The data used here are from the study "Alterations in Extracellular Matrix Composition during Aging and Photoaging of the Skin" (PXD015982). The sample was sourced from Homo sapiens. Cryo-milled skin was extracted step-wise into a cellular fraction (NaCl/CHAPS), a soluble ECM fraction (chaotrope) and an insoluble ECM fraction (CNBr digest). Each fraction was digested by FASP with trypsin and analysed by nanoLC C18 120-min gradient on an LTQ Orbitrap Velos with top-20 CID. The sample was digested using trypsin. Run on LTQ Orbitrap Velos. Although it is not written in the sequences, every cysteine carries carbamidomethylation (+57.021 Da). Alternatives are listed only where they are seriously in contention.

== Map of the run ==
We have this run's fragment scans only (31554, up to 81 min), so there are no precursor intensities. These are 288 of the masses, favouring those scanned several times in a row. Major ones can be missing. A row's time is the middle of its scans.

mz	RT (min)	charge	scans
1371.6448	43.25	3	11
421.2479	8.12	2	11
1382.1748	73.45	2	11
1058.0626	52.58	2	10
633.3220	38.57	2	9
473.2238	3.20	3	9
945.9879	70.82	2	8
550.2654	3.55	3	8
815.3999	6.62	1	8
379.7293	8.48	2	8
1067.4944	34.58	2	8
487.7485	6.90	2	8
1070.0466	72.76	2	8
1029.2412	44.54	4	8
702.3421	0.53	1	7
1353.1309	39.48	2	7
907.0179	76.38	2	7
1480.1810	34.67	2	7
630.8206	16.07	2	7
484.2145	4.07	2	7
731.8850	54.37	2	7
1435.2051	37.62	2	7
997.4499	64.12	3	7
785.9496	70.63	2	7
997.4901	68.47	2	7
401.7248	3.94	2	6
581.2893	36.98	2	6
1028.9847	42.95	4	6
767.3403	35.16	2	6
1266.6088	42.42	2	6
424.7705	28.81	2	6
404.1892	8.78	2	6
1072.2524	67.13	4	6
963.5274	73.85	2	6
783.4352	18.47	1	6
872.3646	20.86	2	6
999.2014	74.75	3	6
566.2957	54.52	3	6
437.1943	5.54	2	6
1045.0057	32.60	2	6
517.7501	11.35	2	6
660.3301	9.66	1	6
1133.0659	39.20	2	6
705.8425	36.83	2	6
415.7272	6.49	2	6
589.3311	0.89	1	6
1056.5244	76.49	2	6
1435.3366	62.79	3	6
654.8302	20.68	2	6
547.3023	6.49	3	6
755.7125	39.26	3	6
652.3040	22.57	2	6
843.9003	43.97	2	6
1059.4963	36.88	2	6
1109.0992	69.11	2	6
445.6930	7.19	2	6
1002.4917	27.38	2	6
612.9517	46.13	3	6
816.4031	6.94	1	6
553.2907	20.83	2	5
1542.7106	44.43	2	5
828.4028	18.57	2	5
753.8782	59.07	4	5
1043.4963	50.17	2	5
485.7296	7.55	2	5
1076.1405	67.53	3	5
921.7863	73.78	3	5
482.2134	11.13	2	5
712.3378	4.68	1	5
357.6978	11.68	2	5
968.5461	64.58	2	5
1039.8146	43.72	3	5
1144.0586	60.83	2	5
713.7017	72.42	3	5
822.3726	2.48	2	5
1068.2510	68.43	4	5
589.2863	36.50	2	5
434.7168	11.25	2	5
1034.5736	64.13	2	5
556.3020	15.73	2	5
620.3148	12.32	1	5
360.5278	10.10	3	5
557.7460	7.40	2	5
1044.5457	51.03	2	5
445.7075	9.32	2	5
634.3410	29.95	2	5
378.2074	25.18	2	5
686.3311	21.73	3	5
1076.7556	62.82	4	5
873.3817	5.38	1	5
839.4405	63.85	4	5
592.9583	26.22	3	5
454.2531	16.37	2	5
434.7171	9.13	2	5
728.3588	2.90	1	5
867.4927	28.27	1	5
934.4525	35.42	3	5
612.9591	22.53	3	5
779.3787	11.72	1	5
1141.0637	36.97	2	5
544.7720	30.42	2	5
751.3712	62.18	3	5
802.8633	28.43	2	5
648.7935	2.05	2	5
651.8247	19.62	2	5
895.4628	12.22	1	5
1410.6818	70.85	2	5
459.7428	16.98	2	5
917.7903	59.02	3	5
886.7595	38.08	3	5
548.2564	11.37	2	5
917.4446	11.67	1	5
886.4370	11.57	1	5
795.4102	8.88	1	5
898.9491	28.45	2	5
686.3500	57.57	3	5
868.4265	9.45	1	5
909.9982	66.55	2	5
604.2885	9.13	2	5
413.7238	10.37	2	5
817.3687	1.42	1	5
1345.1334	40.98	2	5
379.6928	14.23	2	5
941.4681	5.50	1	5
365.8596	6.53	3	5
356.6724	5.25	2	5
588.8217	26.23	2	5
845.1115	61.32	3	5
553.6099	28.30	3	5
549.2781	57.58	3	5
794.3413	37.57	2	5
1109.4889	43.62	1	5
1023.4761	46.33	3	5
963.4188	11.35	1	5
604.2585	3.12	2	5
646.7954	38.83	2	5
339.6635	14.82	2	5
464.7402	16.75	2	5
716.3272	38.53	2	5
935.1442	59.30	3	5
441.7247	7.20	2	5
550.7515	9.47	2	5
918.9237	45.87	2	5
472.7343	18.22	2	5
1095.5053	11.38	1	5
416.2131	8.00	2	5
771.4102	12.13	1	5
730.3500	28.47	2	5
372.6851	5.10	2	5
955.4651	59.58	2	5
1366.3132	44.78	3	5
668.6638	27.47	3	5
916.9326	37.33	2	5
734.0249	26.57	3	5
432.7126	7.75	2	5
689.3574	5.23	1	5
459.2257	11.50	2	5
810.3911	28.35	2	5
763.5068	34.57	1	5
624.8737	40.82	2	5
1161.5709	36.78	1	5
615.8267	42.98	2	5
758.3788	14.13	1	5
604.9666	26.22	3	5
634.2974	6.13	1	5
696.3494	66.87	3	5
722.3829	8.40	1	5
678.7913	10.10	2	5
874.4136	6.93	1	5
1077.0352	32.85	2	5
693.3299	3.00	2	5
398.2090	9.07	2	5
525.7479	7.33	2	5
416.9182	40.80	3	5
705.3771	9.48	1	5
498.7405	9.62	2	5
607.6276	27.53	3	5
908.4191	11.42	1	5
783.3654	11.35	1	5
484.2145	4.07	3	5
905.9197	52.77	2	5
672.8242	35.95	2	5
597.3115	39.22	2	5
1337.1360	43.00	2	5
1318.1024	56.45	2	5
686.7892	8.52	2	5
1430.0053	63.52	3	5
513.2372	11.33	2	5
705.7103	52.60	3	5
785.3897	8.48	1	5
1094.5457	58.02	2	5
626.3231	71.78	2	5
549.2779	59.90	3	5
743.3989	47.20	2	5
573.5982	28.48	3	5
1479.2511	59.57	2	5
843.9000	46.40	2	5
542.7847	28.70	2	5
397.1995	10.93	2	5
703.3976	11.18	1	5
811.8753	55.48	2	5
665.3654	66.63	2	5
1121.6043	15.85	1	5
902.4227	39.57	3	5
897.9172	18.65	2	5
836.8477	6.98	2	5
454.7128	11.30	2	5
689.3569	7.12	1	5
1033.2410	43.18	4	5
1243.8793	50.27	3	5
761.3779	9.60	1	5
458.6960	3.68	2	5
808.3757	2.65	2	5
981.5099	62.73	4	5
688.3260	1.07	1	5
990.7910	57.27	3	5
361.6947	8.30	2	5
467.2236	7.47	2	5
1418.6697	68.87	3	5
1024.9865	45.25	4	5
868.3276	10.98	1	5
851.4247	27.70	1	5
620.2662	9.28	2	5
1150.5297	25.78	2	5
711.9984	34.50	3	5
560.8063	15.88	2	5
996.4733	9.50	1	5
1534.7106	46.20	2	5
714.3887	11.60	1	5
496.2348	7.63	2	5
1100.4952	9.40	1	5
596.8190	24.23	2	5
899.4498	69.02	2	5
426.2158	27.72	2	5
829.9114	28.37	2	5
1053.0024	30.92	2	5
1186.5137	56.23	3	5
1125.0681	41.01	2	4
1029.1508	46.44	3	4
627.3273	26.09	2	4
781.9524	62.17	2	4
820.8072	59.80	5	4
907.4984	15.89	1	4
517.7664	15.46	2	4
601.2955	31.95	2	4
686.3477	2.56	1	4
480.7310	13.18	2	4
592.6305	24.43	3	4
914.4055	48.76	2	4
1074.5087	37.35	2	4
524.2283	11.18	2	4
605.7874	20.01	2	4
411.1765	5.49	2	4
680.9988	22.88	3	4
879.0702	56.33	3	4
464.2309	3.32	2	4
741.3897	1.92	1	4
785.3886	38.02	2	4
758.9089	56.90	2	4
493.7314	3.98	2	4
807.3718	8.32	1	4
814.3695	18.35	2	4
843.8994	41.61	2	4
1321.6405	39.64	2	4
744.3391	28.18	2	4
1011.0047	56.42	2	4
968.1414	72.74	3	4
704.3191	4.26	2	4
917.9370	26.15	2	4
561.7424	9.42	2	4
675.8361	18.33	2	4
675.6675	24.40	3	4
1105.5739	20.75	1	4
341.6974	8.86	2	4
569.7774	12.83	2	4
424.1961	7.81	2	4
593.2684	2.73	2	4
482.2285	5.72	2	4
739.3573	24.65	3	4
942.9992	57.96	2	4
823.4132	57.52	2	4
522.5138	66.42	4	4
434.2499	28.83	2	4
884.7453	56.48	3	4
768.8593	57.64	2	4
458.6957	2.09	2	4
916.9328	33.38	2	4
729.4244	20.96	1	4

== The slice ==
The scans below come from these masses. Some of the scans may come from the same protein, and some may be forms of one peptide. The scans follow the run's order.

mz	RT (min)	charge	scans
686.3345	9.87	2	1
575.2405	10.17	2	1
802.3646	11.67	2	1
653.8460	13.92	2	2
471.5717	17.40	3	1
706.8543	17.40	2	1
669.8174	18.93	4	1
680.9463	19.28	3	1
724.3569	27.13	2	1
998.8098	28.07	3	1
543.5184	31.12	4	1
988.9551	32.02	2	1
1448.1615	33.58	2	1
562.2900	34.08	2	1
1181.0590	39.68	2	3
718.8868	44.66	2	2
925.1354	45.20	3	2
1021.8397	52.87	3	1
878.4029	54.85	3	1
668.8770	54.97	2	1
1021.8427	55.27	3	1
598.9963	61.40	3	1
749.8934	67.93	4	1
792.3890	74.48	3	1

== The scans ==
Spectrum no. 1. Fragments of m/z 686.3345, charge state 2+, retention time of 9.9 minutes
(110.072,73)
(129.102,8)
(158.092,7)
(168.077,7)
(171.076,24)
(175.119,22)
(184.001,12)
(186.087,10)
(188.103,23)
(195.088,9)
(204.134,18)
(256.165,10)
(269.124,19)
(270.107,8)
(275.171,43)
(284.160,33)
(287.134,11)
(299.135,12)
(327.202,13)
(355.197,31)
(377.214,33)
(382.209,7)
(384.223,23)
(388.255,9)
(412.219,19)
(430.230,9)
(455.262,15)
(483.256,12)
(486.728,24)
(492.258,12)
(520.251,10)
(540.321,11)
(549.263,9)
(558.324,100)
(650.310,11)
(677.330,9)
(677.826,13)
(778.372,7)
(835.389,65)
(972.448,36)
Possible peptides:
- QGTIHGQTGDTTR (99%)
Source protein: Filaggrin-2 (FLG2, Q5D862)
Fragment matches:
imm(H)	110.072
y8	835.389
y9	972.448
y3	377.214
y9++	486.728
y1	175.119
b3-H2O	269.124
parent-NH3++	677.826
y6	650.310
b3	287.134
b2	186.087
b5-NH3	520.251
parent-H2O++	677.330
y5	549.263
int HG	195.088
b3-NH3	270.107
b2-H2O	168.077
y7	778.372
a2	158.092
b4-H2O	382.209

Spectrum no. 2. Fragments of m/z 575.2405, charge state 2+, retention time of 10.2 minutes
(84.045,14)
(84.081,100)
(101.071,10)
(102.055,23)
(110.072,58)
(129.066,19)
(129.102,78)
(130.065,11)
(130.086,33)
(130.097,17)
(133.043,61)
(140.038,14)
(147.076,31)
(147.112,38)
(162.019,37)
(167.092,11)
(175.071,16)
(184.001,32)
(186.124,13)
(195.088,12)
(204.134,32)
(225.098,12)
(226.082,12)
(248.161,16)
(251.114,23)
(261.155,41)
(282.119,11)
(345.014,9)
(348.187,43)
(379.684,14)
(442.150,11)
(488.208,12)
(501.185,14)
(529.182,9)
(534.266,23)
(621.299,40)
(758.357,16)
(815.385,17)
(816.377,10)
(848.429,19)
Possible peptides:
- SSCGHSWSGGK (99%)
Source protein: Filaggrin-2 (FLG2, Q5D862)
Fragment matches:
imm(K-NH3)	84.081
y1-H2O	129.102
imm(C(cam))	133.043
imm(H)	110.072
y4	348.187
y3	261.155
y6	621.299
y1	147.112
y1-NH3	130.086
y2	204.134
a2	147.076
y5	534.266
y8	815.385
y7	758.357
b2	175.071
y7++	379.684
a5	501.185
y2-H2O	186.124
y9++	488.208
int GH	195.088
int HS	225.098
int SCGH	442.150
int GH-CO	167.092
int GHS	282.119
b5	529.182

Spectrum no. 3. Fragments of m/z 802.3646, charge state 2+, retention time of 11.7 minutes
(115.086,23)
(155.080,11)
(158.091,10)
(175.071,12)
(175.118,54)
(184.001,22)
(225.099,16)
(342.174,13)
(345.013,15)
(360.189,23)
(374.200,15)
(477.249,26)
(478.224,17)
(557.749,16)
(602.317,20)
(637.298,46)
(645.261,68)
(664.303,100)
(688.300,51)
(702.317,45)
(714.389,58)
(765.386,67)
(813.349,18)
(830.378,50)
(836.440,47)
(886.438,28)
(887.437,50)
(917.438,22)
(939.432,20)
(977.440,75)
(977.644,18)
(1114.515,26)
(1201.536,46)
Possible peptides:
- SSRASHFQSHSSER at M+1 (90%)
Source protein: Filaggrin-2 (FLG2, Q5D862)
Fragment matches:
y8	977.440
y1	175.118
y7	830.378
y10	1201.536
y6	702.317
y9	1114.515
y7-NH3	813.349
y4	478.224
y9++	557.749
b2	175.071
y1-NH3	158.091

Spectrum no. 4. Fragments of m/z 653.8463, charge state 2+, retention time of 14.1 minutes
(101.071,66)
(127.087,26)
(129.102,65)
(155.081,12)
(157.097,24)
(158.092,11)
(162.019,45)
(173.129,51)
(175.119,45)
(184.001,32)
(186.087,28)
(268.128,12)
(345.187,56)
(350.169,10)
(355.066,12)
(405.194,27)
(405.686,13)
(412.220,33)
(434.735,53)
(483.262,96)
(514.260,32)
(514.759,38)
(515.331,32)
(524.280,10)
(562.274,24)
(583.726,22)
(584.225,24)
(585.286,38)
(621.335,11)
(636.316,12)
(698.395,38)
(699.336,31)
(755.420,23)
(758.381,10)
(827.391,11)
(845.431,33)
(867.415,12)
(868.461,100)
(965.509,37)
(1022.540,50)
Possible peptides:
- GVQGPP[Oxidation]GPAGKP[Oxidation]GR (75%)
Source protein: Collagen alpha-1(V) chain (COL5A1, P20908), if the peptide is right
Fragment matches:
y9	868.461
y10++	483.262
imm(Q)	101.071
a2	129.102
y3	345.187
y9++	434.735
y11	1022.540
y1	175.119
y7	698.395
y10	965.509
int QG	186.087
int GP-CO	127.087
b2	157.097
y8	755.420
int GP	155.081
b3-NH3	268.128
y1-NH3	158.092
int P[Oxidation]GPAGK	524.280

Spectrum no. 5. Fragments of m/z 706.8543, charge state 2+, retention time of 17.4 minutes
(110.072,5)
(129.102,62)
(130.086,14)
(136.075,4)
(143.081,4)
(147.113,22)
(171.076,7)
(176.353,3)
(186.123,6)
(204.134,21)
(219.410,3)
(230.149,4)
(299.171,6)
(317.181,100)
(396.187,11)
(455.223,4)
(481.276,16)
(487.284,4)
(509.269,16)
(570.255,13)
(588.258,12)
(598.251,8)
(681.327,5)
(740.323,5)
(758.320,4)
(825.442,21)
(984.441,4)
Possible peptides:
- EGTKGDP[Oxidation]GPAGLP[Oxidation]GK (40%)
Source protein: Collagen alpha-1(V) chain (COL5A1, P20908), if the peptide is right
Fragment matches:
y3	317.181
y1-H2O	129.102
y1	147.113
y2	204.134
y9	825.442
int P[Oxidation]GPAGL	509.269
y1-NH3	130.086
b6-H2O	570.255
b6	588.258
int P[Oxidation]GPAG	396.187
int P[Oxidation]G	171.076
y3-H2O	299.171
y2-H2O	186.123
b8-H2O	740.323
int TK	230.149
b5-H2O	455.223
b8	758.320
y5	487.284
int P[Oxidation]G-CO	143.081

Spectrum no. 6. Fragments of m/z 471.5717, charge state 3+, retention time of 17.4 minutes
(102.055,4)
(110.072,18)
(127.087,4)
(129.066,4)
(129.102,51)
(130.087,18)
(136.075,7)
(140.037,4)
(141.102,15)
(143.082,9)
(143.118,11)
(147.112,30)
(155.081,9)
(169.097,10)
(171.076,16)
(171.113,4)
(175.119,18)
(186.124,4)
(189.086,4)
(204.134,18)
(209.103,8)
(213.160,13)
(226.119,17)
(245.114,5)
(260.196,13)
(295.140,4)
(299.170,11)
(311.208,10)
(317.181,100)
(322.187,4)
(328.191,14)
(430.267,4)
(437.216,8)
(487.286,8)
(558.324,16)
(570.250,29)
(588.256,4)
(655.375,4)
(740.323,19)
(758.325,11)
Possible peptides:
- EGTKGDP[Oxidation]GPAGLP[Oxidation]GK (75%)
Source protein: Collagen alpha-1(V) chain (COL5A1, P20908), if the peptide is right
Fragment matches:
y3	317.181
y1-H2O	129.102
y1	147.112
b6-H2O	570.250
b8-H2O	740.323
y1-NH3	130.087
y2	204.134
int GPA	226.119
y6	558.324
int P[Oxidation]G	171.076
int PA-CO	141.102
y7++	328.191
b8	758.325
int GL-CO	143.118
y3-H2O	299.170
int PA	169.097
int P[Oxidation]G-CO	143.082
int GP	155.081
y5	487.286
int GP-CO	127.087
a1	102.055
int GL	171.113
y2-H2O	186.124
y7	655.375
int AG	129.066
y4	430.267
b6	588.256

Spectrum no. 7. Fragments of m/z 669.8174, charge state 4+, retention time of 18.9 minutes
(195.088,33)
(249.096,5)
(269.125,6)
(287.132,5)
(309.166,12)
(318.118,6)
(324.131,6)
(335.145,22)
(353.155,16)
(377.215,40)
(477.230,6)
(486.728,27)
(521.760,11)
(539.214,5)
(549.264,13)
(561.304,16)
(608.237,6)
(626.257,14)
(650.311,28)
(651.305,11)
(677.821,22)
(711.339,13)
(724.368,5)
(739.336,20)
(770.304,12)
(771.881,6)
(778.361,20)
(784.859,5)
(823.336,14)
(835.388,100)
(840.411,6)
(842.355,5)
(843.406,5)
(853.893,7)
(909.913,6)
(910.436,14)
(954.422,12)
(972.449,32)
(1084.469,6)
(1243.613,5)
Against scan 1, this peptide measures about 1304.59 Da heavier. Recurring here: scan 1's y3, y5, y6, y7, y8, y9 and y9++.
Possible peptides:
- SQHGESGSAIHGRQ[Deamidated]GTIHGQTGDTTR (80%)
- SQHGESGSAIHGRQGTIHGQTGDTTR at M+1 (10%)
Source protein: Filaggrin-2 (FLG2, Q5D862)
Fragment matches (top candidate):
y8	835.388
y3	377.215
int HG	195.088
y9	972.449
y6	650.311
y9++	486.728
b3-H2O	335.145
y13-H2O++	677.821
y7	778.361
b3	353.155
b9-H2O	823.336
b6	626.257
y5	549.264
b8	770.304
b10	954.422
int GQT-H2O	269.125
int HGE	324.131
b6-H2O	608.237
b5	539.214
y15-NH3++	784.859
y12	1243.613
int GQT	287.132

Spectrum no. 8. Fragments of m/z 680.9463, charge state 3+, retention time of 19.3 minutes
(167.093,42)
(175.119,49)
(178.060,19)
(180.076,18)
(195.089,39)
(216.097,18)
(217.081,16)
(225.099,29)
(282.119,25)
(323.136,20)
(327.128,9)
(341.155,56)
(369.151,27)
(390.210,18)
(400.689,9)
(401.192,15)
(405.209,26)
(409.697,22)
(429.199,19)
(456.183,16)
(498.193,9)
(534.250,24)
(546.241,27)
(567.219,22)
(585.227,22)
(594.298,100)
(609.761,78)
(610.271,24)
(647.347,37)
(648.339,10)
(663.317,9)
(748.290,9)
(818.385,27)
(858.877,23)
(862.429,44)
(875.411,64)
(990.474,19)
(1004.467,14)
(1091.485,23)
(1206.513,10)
Possible peptides:
- SSGHSEYSDSEGHSGFSQR (99%)
Source protein: Filaggrin-2 (FLG2, Q5D862)
Fragment matches:
y5	594.298
y8	875.411
a4	341.155
y1	175.119
int GH-CO	167.093
int GH	195.089
int HS	225.099
y7	818.385
b4	369.151
y10++	546.241
int SGH	282.119
y10	1091.485
y7++	409.697
b6-H2O	567.219
b6	585.227
y8-H2O++	429.199
int SQ	216.097
y3	390.210
int SE	217.081
b5	456.183
y11	1206.513
y7-H2O++	400.689
b7	748.290
y6-H2O	663.317

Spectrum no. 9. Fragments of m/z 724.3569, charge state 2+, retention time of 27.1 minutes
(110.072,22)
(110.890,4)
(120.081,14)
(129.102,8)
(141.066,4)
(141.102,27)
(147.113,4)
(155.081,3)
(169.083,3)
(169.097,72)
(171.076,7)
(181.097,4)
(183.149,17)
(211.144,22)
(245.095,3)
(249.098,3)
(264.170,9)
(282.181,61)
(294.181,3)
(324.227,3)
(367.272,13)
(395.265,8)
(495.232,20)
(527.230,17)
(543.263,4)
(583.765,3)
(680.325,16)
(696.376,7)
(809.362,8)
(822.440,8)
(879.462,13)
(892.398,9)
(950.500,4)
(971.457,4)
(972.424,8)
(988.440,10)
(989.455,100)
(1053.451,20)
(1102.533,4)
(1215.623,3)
Possible peptides:
- APLIPM[Oxidation]EHCTTR[Label:13C(6)] (80%)
- APLIP[Oxidation]MEHCTTR[Label:13C(6)] (20%)
Source protein: SPARC (SPARC, P09486)
Fragment matches (top candidate):
y8-CH4SO	989.455
b2	169.097
b3	282.181
a2	141.102
int PL	211.144
imm(H)	110.072
y8	1053.451
y8-CH4SO++	495.232
int PL-CO	183.149
y8++	527.230
y5	680.325
a4	367.272
b3-H2O	264.170
y7-CH4SO	892.398
y6	809.362
b4	395.265
y9-CH4SO	1102.533
y4	543.263
y10-CH4SO	1215.623
b10++	583.765
int PLI	324.227
int PM[Oxidation]	245.095

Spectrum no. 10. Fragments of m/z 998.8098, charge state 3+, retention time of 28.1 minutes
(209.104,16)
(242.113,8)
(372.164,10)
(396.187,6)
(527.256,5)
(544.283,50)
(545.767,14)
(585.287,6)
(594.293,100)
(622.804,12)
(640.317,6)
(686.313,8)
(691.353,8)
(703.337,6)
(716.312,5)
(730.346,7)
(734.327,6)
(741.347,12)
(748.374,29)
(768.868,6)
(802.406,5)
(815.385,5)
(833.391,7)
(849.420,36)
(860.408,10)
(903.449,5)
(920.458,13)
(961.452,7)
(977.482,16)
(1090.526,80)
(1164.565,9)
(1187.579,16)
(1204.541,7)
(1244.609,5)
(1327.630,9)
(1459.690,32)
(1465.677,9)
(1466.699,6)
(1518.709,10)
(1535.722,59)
Possible peptides: no peptide assigned

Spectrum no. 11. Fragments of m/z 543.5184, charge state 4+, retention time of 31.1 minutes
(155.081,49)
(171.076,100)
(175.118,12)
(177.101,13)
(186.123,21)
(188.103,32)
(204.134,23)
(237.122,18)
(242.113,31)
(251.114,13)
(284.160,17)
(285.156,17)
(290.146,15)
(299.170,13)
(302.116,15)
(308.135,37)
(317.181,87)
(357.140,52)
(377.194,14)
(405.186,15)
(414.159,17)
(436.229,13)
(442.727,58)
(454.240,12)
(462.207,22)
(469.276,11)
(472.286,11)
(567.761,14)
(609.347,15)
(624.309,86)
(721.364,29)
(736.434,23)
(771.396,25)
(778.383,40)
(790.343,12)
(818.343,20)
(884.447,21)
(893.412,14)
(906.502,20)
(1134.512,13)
Possible peptides:
- GP[Oxidation]LGKPGLP[Oxidation]GMP[Oxidation]GADGPP[Oxidation]GHP[Oxidation]GK (55%)
- GPLGKP[Oxidation]GLP[Oxidation]GMP[Oxidation]GADGPP[Oxidation]GHP[Oxidation]GK (20%)
Source protein: Collagen alpha-1(V) chain (COL5A1, P20908), if the peptide is right
Fragment matches (top candidate):
b2	171.076
y3	317.181
y6	624.309
int P[Oxidation]GAD	357.140
int PG	155.081
y8	778.383
int P[Oxidation]GH	308.135
int P[Oxidation]GA	242.113
y7	721.364
b8	736.434
y2	204.134
y2-H2O	186.123
b10	906.502
int P[Oxidation]GADG	414.159
b3	284.160
int P[Oxidation]GM	302.116
int PP[Oxidation]GH	405.186
y12++	567.761
y9	893.412
int HP[Oxidation]	251.114
y12	1134.512
y3-H2O	299.170
y4-H2O	436.229
y4	454.240
b5	469.276

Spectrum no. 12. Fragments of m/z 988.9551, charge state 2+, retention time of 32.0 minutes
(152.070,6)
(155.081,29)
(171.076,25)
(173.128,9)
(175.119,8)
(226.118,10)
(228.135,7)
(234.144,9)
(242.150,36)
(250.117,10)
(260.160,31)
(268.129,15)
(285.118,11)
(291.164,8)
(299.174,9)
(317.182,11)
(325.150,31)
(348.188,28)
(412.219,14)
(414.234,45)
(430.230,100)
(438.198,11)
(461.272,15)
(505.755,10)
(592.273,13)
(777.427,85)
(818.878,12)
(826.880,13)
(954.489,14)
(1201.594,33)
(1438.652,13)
Possible peptides:
- GPP[Oxidation]GPP[Oxidation]GPP[Oxidation]GVTGMDGQP[Oxidation]GP[Oxidation]K (20%)
- GPP[Oxidation]GP[Oxidation]PGPP[Oxidation]GVTGMDGQP[Oxidation]GP[Oxidation]K (5%)
- GPP[Oxidation]GPP[Oxidation]GPPGVTGM[Oxidation]DGQP[Oxidation]GP[Oxidation]K (5%)
Source protein: Collagen alpha-1(V) chain (COL5A1, P20908), if the peptide is right
Fragment matches (top candidate):
y4	430.230
y2-H2O	242.150
b4	325.150
y2	260.160
b2	155.081
b3	268.129
y4-H2O	412.219
y17++	826.880
b7	592.273
y3	317.182
int P[Oxidation]GPP[Oxidation]G	438.198
b3-H2O	250.117
y3-H2O	299.174

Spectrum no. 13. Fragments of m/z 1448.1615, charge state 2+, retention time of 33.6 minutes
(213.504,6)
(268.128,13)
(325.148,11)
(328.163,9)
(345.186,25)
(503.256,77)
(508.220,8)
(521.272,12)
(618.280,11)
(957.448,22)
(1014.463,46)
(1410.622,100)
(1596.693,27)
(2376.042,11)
Possible peptides:
- GP[Oxidation]PGPVGPP[Oxidation]GSNGPVGEP[Oxidation]GPEGPAGNDGTP[Oxidation]GR (20%)
- GPP[Oxidation]GPVGP[Oxidation]PGSNGPVGEP[Oxidation]GPEGPAGNDGTP[Oxidation]GR (20%)
Source protein: Collagen alpha-2(V) chain (COL5A2, P05997), if the peptide is right
Fragment matches (top candidate):
y15	1410.622
y5	503.256
y11	1014.463
y17	1596.693
y3	345.186
y10	957.448
b3	268.128
b6	521.272
b27-NH3	2376.042
b4	325.148
y6	618.280
y3-NH3	328.163

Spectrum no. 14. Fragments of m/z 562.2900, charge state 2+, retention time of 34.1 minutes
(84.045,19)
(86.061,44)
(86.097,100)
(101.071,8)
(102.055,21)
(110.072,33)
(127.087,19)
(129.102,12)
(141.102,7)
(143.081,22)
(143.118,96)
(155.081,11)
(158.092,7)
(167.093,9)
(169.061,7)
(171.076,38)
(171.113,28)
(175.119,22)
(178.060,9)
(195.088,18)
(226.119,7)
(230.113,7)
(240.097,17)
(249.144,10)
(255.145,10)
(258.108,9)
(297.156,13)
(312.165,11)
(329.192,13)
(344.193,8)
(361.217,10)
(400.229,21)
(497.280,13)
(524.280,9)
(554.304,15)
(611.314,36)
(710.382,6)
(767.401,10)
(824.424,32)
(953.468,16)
Possible peptides:
- GLEGGVSYSVR (99%)
Source protein: Collagen alpha-1(VII) chain (COL7A1, Q02388)
Fragment matches:
imm(L/I)	86.097
a2	143.118
y5	611.314
y8	824.424
b2	171.113
y1	175.119
imm(E)	102.055
imm(E-H2O)	84.045
y9	953.468
y5-H2O++	297.156
y7	767.401
y3	361.217
y4	524.280
y3-NH3	344.193
y1-NH3	158.092
y6	710.382

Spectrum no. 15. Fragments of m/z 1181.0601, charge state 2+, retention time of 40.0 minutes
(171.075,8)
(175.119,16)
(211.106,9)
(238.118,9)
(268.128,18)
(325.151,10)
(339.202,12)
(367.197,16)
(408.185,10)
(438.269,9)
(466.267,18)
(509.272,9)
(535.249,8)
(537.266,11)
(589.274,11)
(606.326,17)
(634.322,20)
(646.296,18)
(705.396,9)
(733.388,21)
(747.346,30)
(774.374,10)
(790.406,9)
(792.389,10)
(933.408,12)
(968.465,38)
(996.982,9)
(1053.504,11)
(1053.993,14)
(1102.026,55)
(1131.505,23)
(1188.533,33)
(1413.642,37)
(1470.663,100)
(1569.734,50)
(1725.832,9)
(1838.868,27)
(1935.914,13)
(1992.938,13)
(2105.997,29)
Possible peptides:
- TGPP[Oxidation]GPP[Oxidation]GVVGPQGPTGETGPMGER (90%)
Source protein: Collagen alpha-1(V) chain (COL5A1, P20908)
Fragment matches:
y15	1470.663
y23++	1102.026
y16	1569.734
y20++	968.465
y14	1413.642
y12	1188.533
y7	747.346
y22	2105.997
y19	1838.868
y11	1131.505
int GPP[Oxidation]	268.128
int PP[Oxidation]GVV	466.267
y6	646.296
int PP[Oxidation]GV	367.197
y1	175.119
y21	1992.938
y20	1935.914
y9	933.408
y5	589.274
int P[Oxidation]GPP[Oxidation]GV	537.266
y22++	1053.504
b5-H2O	408.185
b9-H2O	774.374
b9	792.389
int GPP[Oxidation]G	325.151
y21++	996.982
b3-H2O	238.118
y18	1725.832
int PP[Oxidation]	211.106
int P[Oxidation]G	171.075
int PP[Oxidation]GPP[Oxidation]G	535.249

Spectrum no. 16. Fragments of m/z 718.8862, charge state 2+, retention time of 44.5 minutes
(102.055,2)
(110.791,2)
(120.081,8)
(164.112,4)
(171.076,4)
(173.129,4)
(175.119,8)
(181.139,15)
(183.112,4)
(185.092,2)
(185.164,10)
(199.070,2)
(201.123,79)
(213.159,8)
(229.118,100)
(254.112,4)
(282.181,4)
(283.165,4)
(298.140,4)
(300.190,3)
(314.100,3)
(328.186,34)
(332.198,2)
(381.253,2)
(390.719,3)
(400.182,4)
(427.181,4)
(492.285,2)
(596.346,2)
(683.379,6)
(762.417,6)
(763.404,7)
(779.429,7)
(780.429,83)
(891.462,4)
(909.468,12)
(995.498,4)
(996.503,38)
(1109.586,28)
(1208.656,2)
Possible peptides:
- DLVLSEPSSQSLR[Label:13C(6)] (99%)
Source protein: Collagen alpha-1(VII) chain (COL7A1, Q02388)
Fragment matches:
b2	229.118
y7	780.429
a2	201.123
y9	996.503
b3	328.186
y10	1109.586
y1	181.139
y8	909.468
int LV-CO	185.164
int LV	213.159
y7-NH3	763.404
y6	683.379
y7-H2O	762.417
y1-NH3	164.112
y8-H2O	891.462
int PSSQ	400.182
a3	300.190
y7++	390.719
int PS	185.092
y11	1208.656
y5	596.346
y3	381.253
y4-NH3	492.285
imm(E)	102.055

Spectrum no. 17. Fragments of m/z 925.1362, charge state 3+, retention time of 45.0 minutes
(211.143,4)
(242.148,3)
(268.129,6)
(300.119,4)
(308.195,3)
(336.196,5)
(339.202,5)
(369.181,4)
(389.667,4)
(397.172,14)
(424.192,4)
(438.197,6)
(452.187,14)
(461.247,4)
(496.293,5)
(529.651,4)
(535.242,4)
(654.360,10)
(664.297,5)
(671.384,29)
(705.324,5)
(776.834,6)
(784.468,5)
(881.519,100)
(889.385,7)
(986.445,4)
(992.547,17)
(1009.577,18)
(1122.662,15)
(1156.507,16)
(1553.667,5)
Possible peptides:
- GEAGHP[Oxidation]GP[Oxidation]PGPP[Oxidation]GPP[Oxidation]GEVIQPLPIQASR (20%)
- GEAGHP[Oxidation]GPP[Oxidation]GPP[Oxidation]GP[Oxidation]PGEVIQPLPIQASR (20%)
Source protein: Collagen alpha-1(V) chain (COL5A1, P20908), if the peptide is right
Fragment matches (top candidate):
y8	881.519
y6	671.384
y9	1009.577
y9-NH3	992.547
b13	1156.507
y10	1122.662
int PP[Oxidation]GE	397.172
b5	452.187
y6-NH3	654.360
b10	889.385
b17++	776.834
int P[Oxidation]GP[Oxidation]PG	438.197
int GP[Oxidation]P	268.129
int IQP	339.202
y6++	336.196
y7	784.468
y9-H2O++	496.293
int P[Oxidation]GE	300.119
b11	986.445
int PL	211.143
y4	461.247
a5	424.192
int IQ	242.148
int PLP	308.195

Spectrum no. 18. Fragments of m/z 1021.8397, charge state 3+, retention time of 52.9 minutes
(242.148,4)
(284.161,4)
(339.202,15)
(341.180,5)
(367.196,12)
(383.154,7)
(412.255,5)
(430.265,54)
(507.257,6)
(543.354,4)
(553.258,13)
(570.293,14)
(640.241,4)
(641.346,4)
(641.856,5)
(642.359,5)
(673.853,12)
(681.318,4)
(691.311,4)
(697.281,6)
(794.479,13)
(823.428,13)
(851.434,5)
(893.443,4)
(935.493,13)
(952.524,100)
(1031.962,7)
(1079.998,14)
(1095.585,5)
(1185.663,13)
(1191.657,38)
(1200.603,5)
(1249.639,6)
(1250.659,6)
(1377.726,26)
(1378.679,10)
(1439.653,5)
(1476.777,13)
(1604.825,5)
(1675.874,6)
Possible peptides:
- GIP[Oxidation]GPVGEQGLP[Oxidation]GSP[Oxidation]GPDGPPGPM[Oxidation]GPPGLP[Oxidation]GLK (20%)
- GIP[Oxidation]GPVGEQGLP[Oxidation]GSP[Oxidation]GPDGPPGP[Oxidation]MGPPGLP[Oxidation]GLK (10%)
- GIP[Oxidation]GPVGEQGLP[Oxidation]GSP[Oxidation]GPDGPP[Oxidation]GPMGPPGLP[Oxidation]GLK (5%)
Source protein: Collagen alpha-1(V) chain (COL5A1, P20908), if the peptide is right
Fragment matches (top candidate):
y4	430.265
y13-CH4SO	1185.663
y8	794.479
int P[Oxidation]GPVGE	553.258
a9	823.428
y14++	673.853
int P[Oxidation]GPV	367.196
int P[Oxidation]GPD	383.154
y13	1249.639
y11	1095.585
y4-H2O	412.255
y14-CH4SO++ iso1	642.359
b4	341.180
b9	851.434
y14-CH4SO++	641.856
b3	284.161
y5	543.354
y19++	893.443

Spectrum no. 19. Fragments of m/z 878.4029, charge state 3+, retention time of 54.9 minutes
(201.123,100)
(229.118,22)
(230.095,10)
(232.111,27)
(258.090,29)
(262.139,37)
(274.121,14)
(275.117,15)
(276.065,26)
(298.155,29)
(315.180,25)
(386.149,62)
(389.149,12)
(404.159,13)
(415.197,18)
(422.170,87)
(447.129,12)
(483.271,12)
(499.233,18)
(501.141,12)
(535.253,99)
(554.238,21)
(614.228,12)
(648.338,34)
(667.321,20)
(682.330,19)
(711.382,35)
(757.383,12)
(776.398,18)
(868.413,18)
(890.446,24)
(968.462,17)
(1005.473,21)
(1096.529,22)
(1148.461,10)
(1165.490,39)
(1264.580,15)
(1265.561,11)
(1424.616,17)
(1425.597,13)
Possible peptides:
- DIWKPAPCQICVCDNGAILCDK (99%)
Source protein: Collagen alpha-2(V) chain (COL5A2, P05997)
Fragment matches:
a2	201.123
y4	535.253
y3	422.170
int PCQ	386.149
y10	1165.490
y2	262.139
b6	711.382
y5	648.338
int PC	258.090
int CD	276.065
int WK	315.180
y8	890.446
b9	1096.529
b2	229.118
y9	1005.473
int PAPCQ	554.238
int PAPCQI	667.321
int PCQI	499.233
y7	776.398
b3	415.197
b8	968.462
int IC	274.121
y3-H2O	404.159
int CDNG	447.129
int LCD	389.149
int WKPA	483.271
int PC-CO	230.095
y10-NH3	1148.461

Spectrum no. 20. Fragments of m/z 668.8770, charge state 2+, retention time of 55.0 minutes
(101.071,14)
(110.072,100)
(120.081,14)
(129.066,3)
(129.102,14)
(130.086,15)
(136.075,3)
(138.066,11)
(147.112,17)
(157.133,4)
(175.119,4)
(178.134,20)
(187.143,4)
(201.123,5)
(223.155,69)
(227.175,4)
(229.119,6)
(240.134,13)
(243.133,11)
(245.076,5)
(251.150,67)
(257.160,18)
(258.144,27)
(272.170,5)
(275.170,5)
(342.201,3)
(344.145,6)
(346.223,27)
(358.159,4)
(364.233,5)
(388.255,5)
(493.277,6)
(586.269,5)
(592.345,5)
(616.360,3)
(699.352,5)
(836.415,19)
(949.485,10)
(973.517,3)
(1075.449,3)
Possible peptides:
- HLLEVEDLLQK (99%)
Source protein: Spectrin beta chain, erythrocytic (SPTB, P11277)
Fragment matches:
imm(H)	110.072
a2	223.155
b2	251.150
b3-H2O	346.223
y2-NH3	258.144
b7	836.415
y2-H2O	257.160
y1	147.112
y1-NH3	130.086
y1-H2O	129.102
imm(Q)	101.071
int LE	243.133
b8	949.485
b4	493.277
int VED	344.145
int EV	229.119
b5	592.345
int EV-CO	201.123
y3	388.255
int ED	245.076
y2	275.170
b3	364.233
int LL	227.175
int EVE	358.159
y8	973.517
int LEV	342.201
y5	616.360

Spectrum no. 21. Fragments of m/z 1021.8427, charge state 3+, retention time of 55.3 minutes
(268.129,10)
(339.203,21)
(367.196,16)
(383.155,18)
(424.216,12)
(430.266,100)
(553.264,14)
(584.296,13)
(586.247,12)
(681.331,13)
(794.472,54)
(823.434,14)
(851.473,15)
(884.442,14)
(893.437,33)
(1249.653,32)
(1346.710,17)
Possible peptides:
- GIP[Oxidation]GPVGEQGLP[Oxidation]GSP[Oxidation]GPDGPPGPM[Oxidation]GPPGLP[Oxidation]GLK (25%)
- GIP[Oxidation]GP[Oxidation]VGEQGLPGSP[Oxidation]GPDGPP[Oxidation]GPMGPPGLP[Oxidation]GLK (10%)
Source protein: Collagen alpha-1(V) chain (COL5A1, P20908), if the peptide is right
Fragment matches (top candidate):
y4	430.266
y8	794.472
y19++	893.437
y13	1249.653
int P[Oxidation]GPD	383.155
y14	1346.710
int P[Oxidation]GPV	367.196
y19-H2O++	884.442
int P[Oxidation]GPVG	424.216
int P[Oxidation]GP	268.129

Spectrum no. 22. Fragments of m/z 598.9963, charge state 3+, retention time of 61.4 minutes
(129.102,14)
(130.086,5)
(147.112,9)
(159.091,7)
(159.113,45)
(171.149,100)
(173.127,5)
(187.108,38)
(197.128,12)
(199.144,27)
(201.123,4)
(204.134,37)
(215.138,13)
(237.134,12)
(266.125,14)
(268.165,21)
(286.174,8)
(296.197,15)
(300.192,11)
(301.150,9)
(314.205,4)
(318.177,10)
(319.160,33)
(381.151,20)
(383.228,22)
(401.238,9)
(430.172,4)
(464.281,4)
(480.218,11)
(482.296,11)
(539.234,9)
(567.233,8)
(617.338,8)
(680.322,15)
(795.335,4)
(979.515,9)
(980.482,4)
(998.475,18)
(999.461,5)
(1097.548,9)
Possible peptides:
- VVSVLTVVHQDWLN[Deamidated]GK (60%)
- VVSVLTVVHQ[Deamidated]DWLNGK (25%)
Source protein: Immunoglobulin heavy constant gamma 2 (IGHG2, P01859)
Fragment matches (top candidate):
a2	171.149
y2-NH3	187.108
y2	204.134
y3	319.160
b2	199.144
b3-H2O	268.165
int HQD	381.151
y8	998.475
int VLT-H2O	296.197
y1-H2O	129.102
int HQ	266.125
int LT	215.138
int LT-H2O	197.128
int VH	237.134
int VHQD	480.218
int SVL	300.192
y1	147.112
int SVLT	401.238
y5-NH3++	301.150
y9	1097.548
int HQDW	567.233
b3	286.174
imm(W)	159.091
int TV-CO	173.127
y1-NH3	130.086
int VLT	314.205
int TV	201.123
int QDW	430.172

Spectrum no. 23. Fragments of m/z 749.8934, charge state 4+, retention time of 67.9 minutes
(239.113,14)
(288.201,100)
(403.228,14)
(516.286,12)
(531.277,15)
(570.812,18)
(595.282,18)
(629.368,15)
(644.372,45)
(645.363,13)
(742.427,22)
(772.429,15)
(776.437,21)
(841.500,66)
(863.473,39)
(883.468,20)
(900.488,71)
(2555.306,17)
Possible peptides:
- LLLQHHVPSDLEGTEQWLQQLQDLR (90%)
Source protein: Protein FAM180B (FAM180B, Q6P0A1)
Fragment matches:
y2	288.201
y7	900.488
b7	841.500
y5	644.372
b6	742.427
y7-NH3	883.468
b10++	570.812
y6	772.429
y3	403.228

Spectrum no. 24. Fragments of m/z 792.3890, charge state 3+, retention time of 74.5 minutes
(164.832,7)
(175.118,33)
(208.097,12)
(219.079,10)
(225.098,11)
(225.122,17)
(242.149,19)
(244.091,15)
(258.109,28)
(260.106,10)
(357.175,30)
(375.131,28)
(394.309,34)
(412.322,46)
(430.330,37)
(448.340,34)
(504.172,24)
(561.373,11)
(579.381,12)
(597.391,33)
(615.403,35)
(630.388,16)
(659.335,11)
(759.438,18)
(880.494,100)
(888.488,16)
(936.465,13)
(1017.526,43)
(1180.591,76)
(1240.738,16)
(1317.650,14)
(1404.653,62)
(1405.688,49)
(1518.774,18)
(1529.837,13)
Possible peptides:
- LQDMQEIISHYEEELTQLR (99%)
Source protein: Keratin, type I cytoskeletal 23 (KRT23, Q9C075) (or a close relative)
Fragment matches:
y9	1180.591
y11	1404.653
y8	1017.526
y1	175.118
b3	357.175
b2	242.149
y6	759.438
b2-NH3	225.122
y5	630.388
y7	888.488
y10	1317.650
y10++	659.335

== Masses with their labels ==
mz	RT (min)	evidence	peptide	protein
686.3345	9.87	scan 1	QGTIHGQTGDTTR	FLG2
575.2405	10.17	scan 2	SSCGHSWSGGK	FLG2
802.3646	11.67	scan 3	SSRASHFQSHSSER at M+1	FLG2
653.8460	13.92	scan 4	GVQGPP[Oxidation]GPAGKP[Oxidation]GR (uncertain)	COL5A1, if the peptide is right
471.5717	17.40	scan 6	EGTKGDP[Oxidation]GPAGLP[Oxidation]GK (uncertain)	COL5A1, if the peptide is right
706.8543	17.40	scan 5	EGTKGDP[Oxidation]GPAGLP[Oxidation]GK (only a guess)	COL5A1, if the peptide is right
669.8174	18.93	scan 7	SQHGESGSAIHGRQ[Deamidated]GTIHGQTGDTTR (uncertain)	FLG2
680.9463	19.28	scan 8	SSGHSEYSDSEGHSGFSQR	FLG2
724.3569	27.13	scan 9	APLIPM[Oxidation]EHCTTR[Label:13C(6)] (site uncertain)	SPARC
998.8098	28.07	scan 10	unlabelled	-
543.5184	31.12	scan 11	GP[Oxidation]LGKPGLP[Oxidation]GMP[Oxidation]GADGPP[Oxidation]GHP[Oxidation]GK (uncertain)	COL5A1, if the peptide is right
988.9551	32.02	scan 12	GPP[Oxidation]GPP[Oxidation]GPP[Oxidation]GVTGMDGQP[Oxidation]GP[Oxidation]K (only a guess)	COL5A1, if the peptide is right
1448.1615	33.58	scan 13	GP[Oxidation]PGPVGPP[Oxidation]GSNGPVGEP[Oxidation]GPEGPAGNDGTP[Oxidation]GR (only a guess)	COL5A2, if the peptide is right
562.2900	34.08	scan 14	GLEGGVSYSVR	COL7A1
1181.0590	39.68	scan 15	TGPP[Oxidation]GPP[Oxidation]GVVGPQGPTGETGPMGER	COL5A1
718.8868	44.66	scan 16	DLVLSEPSSQSLR[Label:13C(6)]	COL7A1
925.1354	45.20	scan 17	GEAGHP[Oxidation]GP[Oxidation]PGPP[Oxidation]GPP[Oxidation]GEVIQPLPIQASR (only a guess)	COL5A1, if the peptide is right
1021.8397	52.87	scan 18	GIP[Oxidation]GPVGEQGLP[Oxidation]GSP[Oxidation]GPDGPPGPM[Oxidation]GPPGLP[Oxidation]GLK (only a guess)	COL5A1, if the peptide is right
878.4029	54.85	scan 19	DIWKPAPCQICVCDNGAILCDK	COL5A2
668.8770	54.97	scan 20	HLLEVEDLLQK	SPTB
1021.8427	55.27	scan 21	GIP[Oxidation]GPVGEQGLP[Oxidation]GSP[Oxidation]GPDGPPGPM[Oxidation]GPPGLP[Oxidation]GLK (only a guess)	COL5A1, if the peptide is right
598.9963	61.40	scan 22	VVSVLTVVHQDWLN[Deamidated]GK (site uncertain)	IGHG2
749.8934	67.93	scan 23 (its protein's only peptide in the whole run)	LLLQHHVPSDLEGTEQWLQQLQDLR	FAM180B (rests on one peptide)
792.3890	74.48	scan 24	LQDMQEIISHYEEELTQLR	KRT23 (or a close relative)

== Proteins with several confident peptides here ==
- Scans 1, 2, 3, 7 and 8: 5 peptides of Filaggrin-2 (FLG2, Q5D862). These scans cover residues 184-194, 1800-1818, 2131-2156 and 2322-2335 of its 2391 residues.
- Scans 14 and 16: 2 peptides of Collagen alpha-1(VII) chain (COL7A1, Q02388). These scans cover residues 237-249 and 833-843 of its 2944 residues.